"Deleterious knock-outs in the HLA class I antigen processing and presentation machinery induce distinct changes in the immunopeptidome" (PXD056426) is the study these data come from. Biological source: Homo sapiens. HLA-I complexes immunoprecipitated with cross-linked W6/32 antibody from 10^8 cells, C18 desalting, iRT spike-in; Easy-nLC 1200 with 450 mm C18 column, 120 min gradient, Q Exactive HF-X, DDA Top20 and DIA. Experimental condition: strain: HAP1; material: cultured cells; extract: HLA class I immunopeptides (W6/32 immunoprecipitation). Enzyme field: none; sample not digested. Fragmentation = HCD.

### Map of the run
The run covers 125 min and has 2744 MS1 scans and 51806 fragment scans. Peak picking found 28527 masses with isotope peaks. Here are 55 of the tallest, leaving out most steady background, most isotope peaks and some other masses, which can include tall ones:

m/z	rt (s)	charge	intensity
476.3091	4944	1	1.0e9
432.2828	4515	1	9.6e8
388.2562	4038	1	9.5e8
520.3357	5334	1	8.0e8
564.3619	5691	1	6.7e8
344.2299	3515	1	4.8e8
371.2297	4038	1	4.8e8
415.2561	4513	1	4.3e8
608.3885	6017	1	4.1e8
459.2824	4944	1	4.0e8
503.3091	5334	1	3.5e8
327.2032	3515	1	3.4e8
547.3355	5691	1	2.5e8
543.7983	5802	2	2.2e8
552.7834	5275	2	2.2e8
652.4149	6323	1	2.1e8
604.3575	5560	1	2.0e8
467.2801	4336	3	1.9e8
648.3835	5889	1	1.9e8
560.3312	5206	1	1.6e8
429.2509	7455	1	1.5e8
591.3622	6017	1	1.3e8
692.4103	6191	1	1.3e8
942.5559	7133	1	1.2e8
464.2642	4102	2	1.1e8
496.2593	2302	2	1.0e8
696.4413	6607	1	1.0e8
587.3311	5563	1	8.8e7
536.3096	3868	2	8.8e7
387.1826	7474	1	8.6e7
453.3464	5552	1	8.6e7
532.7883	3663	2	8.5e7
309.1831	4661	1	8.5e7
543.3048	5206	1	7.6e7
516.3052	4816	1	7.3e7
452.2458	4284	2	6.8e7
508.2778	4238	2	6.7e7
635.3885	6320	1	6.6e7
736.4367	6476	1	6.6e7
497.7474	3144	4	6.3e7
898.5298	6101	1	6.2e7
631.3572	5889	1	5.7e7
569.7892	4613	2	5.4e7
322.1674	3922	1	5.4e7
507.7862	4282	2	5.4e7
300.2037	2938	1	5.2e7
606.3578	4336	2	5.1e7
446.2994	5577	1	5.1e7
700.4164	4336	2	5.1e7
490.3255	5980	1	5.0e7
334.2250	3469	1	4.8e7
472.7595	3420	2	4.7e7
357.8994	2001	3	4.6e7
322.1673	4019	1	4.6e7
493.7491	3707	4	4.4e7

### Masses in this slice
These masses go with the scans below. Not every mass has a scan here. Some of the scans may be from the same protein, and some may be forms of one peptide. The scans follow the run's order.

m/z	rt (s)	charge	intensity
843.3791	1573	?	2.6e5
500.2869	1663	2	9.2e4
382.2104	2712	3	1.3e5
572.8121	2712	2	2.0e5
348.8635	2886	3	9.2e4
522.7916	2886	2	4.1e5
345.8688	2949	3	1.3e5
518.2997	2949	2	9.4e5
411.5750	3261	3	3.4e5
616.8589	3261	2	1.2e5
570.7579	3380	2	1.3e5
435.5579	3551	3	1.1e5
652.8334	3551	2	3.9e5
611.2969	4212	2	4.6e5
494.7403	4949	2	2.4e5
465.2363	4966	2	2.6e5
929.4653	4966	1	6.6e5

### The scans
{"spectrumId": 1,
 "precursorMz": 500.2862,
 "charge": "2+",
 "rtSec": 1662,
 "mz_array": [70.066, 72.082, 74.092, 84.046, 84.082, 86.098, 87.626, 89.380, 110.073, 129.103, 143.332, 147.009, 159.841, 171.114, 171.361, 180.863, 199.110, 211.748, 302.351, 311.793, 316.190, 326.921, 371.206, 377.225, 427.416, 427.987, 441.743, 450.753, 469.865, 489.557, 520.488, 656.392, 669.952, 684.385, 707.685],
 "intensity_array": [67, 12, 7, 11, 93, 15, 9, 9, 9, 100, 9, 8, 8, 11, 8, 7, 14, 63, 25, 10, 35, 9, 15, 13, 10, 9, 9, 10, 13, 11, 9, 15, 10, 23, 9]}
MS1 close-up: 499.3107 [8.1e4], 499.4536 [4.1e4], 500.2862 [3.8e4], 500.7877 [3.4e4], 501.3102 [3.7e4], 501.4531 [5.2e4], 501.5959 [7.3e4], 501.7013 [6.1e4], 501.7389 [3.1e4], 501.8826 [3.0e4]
Explained peaks: none made
Top candidate: unknown

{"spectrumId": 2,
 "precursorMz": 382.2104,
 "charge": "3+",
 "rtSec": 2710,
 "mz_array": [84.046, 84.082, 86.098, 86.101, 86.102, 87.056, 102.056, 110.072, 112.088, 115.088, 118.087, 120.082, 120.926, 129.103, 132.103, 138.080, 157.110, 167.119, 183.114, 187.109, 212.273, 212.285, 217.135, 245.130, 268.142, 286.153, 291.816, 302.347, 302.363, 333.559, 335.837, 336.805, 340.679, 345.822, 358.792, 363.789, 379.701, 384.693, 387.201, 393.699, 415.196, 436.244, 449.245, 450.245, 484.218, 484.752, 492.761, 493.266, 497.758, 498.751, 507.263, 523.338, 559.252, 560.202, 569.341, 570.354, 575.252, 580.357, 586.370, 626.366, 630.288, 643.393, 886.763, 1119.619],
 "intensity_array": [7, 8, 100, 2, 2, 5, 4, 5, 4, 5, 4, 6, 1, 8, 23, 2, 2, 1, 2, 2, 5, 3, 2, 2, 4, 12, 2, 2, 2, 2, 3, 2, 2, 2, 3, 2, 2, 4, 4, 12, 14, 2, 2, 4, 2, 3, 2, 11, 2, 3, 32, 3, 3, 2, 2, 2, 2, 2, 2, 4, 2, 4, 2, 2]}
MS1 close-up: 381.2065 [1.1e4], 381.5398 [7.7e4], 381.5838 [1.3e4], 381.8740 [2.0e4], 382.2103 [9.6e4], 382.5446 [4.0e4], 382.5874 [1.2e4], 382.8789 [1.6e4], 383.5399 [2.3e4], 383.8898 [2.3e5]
Explained peaks:
84.046	imm(E-H2O)
86.098	imm(L/I)
87.056	imm(N)
102.056	imm(E)
112.088	imm(R-NH3)
132.103	y_1
268.142	b_2-H2O
286.153	b_2
384.693	b_7-H2O^2
387.201	a_3
393.699	b_7^2
415.196	b_3
450.245	b_8^2
484.218	b_4-H2O
498.751	b_9-NH3^2
507.263	b_9^2
559.252	b_5
569.341	y_5-NH3
586.370	y_5
626.366	y_6-NH3
630.288	b_6
643.393	y_6
Top candidate: REESGARINI
Probability: 99%
Lower-ranked matches: none

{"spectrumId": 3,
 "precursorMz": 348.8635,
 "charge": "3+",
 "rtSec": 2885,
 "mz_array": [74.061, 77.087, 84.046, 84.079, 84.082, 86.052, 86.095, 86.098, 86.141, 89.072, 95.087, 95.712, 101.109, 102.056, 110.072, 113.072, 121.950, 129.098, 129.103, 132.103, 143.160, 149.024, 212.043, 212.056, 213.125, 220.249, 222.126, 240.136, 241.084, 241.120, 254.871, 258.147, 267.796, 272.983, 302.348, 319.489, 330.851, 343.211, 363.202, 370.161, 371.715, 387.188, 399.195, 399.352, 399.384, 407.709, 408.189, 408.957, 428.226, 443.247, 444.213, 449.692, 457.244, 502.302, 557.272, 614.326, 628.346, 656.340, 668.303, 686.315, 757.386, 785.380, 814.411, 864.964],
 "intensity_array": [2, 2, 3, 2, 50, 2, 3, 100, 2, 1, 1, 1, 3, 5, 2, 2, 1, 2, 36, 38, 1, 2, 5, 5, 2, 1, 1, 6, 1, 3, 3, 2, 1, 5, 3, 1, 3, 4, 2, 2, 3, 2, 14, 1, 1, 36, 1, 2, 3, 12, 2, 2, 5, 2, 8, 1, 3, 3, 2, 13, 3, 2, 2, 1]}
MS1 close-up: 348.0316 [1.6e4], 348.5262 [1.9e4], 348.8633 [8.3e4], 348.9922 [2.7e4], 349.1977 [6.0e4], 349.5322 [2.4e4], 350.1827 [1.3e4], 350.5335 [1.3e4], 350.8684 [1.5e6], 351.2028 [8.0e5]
Explained peaks:
84.046	imm(E-H2O)
84.082	imm(K-NH3)
86.098	imm(L/I)
101.109	a_1
102.056	imm(E)
132.103	y_1
240.136	b_2-H2O
241.120	b_2-NH3
258.147	b_2
370.161	b_3-NH3
387.188	b_3
399.195	b_7-NH3^2
407.709	b_7^2
428.226	int(GVRD)
444.213	b_4
457.244	b_8^2
502.302	y_4
814.411	b_7
Top candidate: KEEGVRDVL
Probability: 99%
Lower-ranked matches: none

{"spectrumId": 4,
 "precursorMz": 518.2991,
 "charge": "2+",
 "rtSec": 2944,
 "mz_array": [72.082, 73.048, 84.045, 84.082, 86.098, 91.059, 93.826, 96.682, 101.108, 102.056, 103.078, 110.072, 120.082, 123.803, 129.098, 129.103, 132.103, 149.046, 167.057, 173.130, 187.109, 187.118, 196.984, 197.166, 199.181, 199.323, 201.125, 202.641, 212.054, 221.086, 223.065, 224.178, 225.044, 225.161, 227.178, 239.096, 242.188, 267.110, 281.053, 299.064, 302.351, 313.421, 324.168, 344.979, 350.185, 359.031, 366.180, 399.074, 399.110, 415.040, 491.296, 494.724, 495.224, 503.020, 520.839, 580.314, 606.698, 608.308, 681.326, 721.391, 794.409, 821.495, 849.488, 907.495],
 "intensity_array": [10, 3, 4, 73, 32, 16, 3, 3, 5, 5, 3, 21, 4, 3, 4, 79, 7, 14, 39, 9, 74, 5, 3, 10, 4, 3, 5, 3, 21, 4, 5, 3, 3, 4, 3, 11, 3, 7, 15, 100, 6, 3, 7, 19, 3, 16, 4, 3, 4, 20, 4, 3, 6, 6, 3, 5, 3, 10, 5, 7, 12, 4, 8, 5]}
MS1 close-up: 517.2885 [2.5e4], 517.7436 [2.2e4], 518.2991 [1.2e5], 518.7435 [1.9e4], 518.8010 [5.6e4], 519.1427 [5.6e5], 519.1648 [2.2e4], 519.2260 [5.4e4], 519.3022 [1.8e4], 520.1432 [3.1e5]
Explained peaks:
72.082	imm(V)
84.045	imm(E-H2O)
84.082	imm(K-NH3)
86.098	imm(L/I)
101.108	a_1
102.056	imm(E)
110.072	imm(H)
187.109	y_2
224.178	b_2-H2O
225.161	b_2-NH3
242.188	b_2
324.168	y_3
366.180	int(VEH)
495.224	int(EVEH)
681.326	y_6
794.409	y_7
821.495	a_7
849.488	b_7
907.495	y_8
Top candidate: KLLEVEHPA
Probability: 99%
Lower-ranked matches: none

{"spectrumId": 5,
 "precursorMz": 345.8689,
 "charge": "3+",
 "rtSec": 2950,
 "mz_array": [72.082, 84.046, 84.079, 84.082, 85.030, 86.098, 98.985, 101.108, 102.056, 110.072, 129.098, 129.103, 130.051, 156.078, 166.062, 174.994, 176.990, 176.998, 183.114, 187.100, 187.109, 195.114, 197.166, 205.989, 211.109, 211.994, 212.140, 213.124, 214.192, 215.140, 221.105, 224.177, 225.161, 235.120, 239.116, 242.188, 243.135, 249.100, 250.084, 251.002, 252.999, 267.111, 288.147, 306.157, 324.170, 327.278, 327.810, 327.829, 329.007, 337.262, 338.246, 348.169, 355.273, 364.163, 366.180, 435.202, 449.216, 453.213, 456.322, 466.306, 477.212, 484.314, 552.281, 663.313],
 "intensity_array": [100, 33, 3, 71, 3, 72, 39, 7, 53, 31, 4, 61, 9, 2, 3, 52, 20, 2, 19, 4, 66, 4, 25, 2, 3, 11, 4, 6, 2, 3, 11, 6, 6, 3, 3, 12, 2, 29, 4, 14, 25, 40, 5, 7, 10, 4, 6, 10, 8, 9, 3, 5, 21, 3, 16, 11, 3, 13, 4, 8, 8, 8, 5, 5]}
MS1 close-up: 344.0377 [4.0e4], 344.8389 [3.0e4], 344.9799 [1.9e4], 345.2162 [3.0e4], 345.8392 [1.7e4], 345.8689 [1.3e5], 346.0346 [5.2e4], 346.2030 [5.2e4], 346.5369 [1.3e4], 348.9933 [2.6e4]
Same neutral mass as scan 4, at another charge and at about the same time. Shared peaks include that scan's b_2, y_2 and y_3.
Explained peaks:
72.082	imm(V)
84.046	imm(E-H2O)
84.082	imm(K-NH3)
86.098	imm(L/I)
101.108	a_1
102.056	imm(E)
110.072	imm(H)
187.109	y_2
214.192	a_2
224.177	b_2-H2O
225.161	b_2-NH3
242.188	b_2
306.157	y_3-H2O
324.170	y_3
327.278	a_3
337.262	b_3-H2O
338.246	b_3-NH3
348.169	int(VEH-H2O)
355.273	b_3
364.163	int(EHP)
366.180	int(VEH)
435.202	y_4-H2O
453.213	y_4
456.322	a_4
466.306	b_4-H2O
484.314	b_4
552.281	y_5
663.313	y_6-H2O
Top candidate: KLLEVEHPA
Probability: 99%
Lower-ranked matches: none

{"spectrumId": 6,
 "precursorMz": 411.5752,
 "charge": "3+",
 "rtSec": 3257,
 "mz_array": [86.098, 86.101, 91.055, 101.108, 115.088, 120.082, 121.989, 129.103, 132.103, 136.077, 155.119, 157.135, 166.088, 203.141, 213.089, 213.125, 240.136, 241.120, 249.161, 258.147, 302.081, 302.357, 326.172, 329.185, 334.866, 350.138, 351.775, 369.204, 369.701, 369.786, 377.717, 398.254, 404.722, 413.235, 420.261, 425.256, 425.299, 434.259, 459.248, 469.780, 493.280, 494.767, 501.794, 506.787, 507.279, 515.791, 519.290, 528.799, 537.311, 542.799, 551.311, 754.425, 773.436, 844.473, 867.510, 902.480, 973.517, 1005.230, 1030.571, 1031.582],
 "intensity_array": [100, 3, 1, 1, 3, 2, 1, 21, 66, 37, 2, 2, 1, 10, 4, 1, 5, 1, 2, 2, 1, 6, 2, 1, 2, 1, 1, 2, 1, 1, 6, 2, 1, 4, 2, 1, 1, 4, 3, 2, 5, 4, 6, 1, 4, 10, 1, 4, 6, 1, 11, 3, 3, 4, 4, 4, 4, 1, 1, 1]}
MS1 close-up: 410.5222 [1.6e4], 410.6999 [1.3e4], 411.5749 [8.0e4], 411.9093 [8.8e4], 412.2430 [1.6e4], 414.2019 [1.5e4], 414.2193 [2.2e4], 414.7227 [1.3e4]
Explained peaks:
86.098	imm(L/I)
101.108	a_1
132.103	y_1
136.077	imm(Y)
203.141	y_2
213.089	int(PD)
240.136	b_2-H2O
241.120	b_2-NH3
258.147	b_2
326.172	int(PDL)
369.204	b_6-NH3^2
377.717	b_6^2
425.256	b_7-H2O^2
434.259	b_7^2
506.787	b_8-H2O^2
507.279	b_8-NH3^2
515.791	b_8^2
542.799	b_9-NH3^2
551.311	b_9^2
754.425	b_6
867.510	b_7
1030.571	b_8
1031.582	b_8 13C
Top candidate: KEKRPDLYAL
Probability: 99%
Lower-ranked matches: none

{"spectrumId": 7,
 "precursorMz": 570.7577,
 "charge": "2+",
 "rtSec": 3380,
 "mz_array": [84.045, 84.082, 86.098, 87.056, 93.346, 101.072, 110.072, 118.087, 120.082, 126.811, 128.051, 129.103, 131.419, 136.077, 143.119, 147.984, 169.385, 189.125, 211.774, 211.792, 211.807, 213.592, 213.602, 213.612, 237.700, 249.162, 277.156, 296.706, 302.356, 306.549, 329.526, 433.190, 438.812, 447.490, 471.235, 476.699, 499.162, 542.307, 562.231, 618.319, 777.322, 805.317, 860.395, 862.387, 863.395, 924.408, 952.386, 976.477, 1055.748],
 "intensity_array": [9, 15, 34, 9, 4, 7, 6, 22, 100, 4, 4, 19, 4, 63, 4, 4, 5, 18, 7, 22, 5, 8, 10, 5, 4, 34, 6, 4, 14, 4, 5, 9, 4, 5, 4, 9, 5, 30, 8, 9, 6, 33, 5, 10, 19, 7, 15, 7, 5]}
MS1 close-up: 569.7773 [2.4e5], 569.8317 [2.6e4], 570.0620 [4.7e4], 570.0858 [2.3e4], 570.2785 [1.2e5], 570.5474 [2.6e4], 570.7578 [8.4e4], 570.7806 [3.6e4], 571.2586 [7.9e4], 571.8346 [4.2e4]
Explained peaks:
84.045	imm(E-H2O)
87.056	imm(N)
118.087	y_1
120.082	imm(F)
189.125	y_2
433.190	b_3
476.699	b_7^2
562.231	b_4
777.322	a_6
805.317	b_6
952.386	b_7
Top candidate: REM[+15.9949]EENFAV
Probability: 99%
Lower-ranked matches: none

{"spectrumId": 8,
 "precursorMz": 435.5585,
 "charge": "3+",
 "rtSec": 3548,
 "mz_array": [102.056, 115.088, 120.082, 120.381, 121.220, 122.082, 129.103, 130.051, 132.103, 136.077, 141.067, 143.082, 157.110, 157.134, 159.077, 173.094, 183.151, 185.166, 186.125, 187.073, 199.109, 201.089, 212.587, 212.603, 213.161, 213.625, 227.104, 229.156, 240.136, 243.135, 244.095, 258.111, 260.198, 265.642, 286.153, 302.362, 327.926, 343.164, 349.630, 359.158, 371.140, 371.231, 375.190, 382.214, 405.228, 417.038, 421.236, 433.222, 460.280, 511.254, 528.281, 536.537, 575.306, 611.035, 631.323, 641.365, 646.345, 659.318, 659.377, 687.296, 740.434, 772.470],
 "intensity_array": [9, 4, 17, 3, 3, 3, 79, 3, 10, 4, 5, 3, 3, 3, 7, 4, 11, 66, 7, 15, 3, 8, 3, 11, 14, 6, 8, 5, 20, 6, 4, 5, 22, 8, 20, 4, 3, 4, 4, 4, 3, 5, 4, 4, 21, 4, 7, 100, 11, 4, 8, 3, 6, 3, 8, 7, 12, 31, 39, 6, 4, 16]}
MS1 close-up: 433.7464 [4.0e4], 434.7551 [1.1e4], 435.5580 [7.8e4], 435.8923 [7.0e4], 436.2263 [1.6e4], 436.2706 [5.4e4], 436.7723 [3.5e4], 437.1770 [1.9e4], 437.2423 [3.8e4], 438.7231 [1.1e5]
Explained peaks:
102.056	imm(E)
120.082	imm(F)
132.103	y_1
258.111	int(ADA)
260.198	y_2
265.642	b_4^2
286.153	b_2
371.231	y_3-H2O
405.228	a_3
433.222	b_3
460.280	y_4
575.306	y_5
631.323	a_5
646.345	y_6
659.318	b_5
Top candidate: REFPEADAEKL
Probability: 99%
Lower-ranked matches: none

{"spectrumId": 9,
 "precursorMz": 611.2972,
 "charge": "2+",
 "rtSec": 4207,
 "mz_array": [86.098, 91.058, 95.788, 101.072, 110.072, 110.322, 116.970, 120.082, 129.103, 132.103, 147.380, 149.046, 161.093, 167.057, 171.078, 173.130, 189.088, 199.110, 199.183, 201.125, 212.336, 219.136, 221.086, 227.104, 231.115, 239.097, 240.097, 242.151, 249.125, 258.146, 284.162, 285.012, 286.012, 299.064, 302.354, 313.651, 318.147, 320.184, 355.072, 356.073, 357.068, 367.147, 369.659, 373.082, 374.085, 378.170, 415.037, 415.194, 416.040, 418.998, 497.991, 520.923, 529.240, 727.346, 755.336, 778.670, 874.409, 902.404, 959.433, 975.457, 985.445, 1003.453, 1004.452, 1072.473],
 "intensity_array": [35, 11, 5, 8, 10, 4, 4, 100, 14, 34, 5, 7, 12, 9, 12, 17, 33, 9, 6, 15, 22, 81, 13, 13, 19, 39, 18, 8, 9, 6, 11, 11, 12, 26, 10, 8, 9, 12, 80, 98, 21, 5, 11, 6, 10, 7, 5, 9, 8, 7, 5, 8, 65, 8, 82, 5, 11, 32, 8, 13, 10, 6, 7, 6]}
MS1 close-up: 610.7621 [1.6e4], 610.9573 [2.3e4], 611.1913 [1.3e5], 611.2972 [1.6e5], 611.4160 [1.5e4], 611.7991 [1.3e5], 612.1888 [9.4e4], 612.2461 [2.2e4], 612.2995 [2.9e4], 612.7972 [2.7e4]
Explained peaks:
86.098	imm(L/I)
120.082	imm(F)
132.103	y_1
161.093	int(TS-CO)
171.078	int(TS-H2O)
189.088	int(TS)
199.110	int(PE-CO)
201.125	y_2-H2O
219.136	y_2
227.104	int(PE)
231.115	int(FT-H2O)
249.125	int(FT)
313.651	b_5^2
320.184	y_3
369.659	b_6-NH3^2
378.170	b_6^2
415.194	b_3
529.240	b_4
727.346	a_6
755.336	b_6
874.409	a_7
902.404	b_7
975.457	a_8
985.445	b_8-H2O
1003.453	b_8
1004.452	b_8 13C
1072.473	b_9-H2O
Top candidate: REENPEFTSL
Probability: 99%
Lower-ranked matches: none

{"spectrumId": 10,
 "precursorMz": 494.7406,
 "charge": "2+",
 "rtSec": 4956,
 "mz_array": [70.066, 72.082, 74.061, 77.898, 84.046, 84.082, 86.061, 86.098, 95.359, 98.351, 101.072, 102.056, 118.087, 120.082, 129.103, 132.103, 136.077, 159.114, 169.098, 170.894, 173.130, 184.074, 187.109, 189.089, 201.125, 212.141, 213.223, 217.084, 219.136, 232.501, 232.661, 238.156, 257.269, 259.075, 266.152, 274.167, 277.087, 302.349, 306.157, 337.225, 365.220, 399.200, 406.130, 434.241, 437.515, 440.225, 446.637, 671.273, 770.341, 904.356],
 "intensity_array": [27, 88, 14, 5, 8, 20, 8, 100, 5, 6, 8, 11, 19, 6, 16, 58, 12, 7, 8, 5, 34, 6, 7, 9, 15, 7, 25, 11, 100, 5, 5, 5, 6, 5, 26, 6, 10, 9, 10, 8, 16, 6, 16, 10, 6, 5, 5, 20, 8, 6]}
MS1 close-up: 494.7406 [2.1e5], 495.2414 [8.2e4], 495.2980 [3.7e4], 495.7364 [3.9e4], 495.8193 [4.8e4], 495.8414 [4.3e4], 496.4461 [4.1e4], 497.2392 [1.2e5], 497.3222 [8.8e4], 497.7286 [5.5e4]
Explained peaks:
70.066	imm(P)
72.082	imm(V)
84.046	imm(E-H2O)
86.098	imm(L/I)
102.056	imm(E)
132.103	y_1
159.114	int(VS-CO)
169.098	int(PA)
187.109	int(VS)
201.125	y_2-H2O
219.136	y_2
259.075	b_2-H2O
266.152	int(PPA)
277.087	b_2
365.220	int(PPAV)
406.130	b_3
671.273	b_6
770.341	b_7
Top candidate: M[+15.9949]EEPPAVSL
Probability: 99%
Lower-ranked matches: none

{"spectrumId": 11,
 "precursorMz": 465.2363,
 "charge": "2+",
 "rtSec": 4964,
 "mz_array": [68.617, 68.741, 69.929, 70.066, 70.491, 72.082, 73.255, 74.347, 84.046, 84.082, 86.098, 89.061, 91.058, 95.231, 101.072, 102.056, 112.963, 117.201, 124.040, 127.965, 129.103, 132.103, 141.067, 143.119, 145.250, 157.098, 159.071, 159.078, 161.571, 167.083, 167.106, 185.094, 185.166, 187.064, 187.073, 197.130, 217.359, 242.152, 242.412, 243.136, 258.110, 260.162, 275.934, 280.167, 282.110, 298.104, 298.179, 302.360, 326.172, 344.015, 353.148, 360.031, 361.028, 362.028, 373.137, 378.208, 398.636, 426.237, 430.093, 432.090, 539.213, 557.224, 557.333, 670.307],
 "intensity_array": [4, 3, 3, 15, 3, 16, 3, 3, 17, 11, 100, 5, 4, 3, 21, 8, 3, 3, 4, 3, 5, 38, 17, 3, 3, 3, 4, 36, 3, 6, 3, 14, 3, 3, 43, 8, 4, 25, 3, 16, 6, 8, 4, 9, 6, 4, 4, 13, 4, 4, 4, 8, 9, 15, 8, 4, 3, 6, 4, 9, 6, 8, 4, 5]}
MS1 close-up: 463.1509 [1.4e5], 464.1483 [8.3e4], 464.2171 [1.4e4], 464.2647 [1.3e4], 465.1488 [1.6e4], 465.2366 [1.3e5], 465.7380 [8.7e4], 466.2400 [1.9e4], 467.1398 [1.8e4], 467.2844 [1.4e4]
Explained peaks:
70.066	imm(P)
84.046	imm(E-H2O)
86.098	imm(L/I)
101.072	imm(Q)
102.056	imm(E)
132.103	y_1
157.098	int(PS-CO)
159.078	a_2
167.083	int(PS-H2O)
185.094	int(PS)
187.073	b_2
242.152	y_2-H2O
243.136	y_2-NH3
258.110	b_3
260.162	y_2
280.167	int(PSI-H2O)
298.179	int(PSI)
373.137	b_4
426.237	int(PSIQ)
539.213	b_6-H2O
557.224	b_6
557.333	y_5
670.307	b_7
Top candidate: GEADPSIQL
Probability: 99%
Lower-ranked matches: none

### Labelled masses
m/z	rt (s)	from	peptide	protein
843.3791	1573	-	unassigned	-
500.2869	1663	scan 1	unassigned	-
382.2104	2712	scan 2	REESGARINI	PCBP1 (or a close relative)
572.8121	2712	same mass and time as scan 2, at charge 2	REESGARINI	PCBP1 (or a close relative)
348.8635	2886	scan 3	KEEGVRDVL	IARS1
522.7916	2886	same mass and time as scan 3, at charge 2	KEEGVRDVL	IARS1
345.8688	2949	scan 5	KLLEVEHPA	TCP1
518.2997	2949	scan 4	KLLEVEHPA	TCP1
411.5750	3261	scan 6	KEKRPDLYAL	THOC2
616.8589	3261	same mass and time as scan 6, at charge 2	KEKRPDLYAL	THOC2
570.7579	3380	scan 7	REM[+15.9949]EENFAV	VIM
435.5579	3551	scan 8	REFPEADAEKL	KMT2D
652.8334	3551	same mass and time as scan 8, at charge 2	REFPEADAEKL	KMT2D
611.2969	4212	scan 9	REENPEFTSL	THEMIS2
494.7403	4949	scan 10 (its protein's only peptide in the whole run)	M[+15.9949]EEPPAVSL	SPINDOC (rests on one peptide)
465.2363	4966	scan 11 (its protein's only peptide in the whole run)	GEADPSIQL	HEATR6 (rests on one peptide)
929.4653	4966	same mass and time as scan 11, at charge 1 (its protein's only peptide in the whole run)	GEADPSIQL	HEATR6 (rests on one peptide)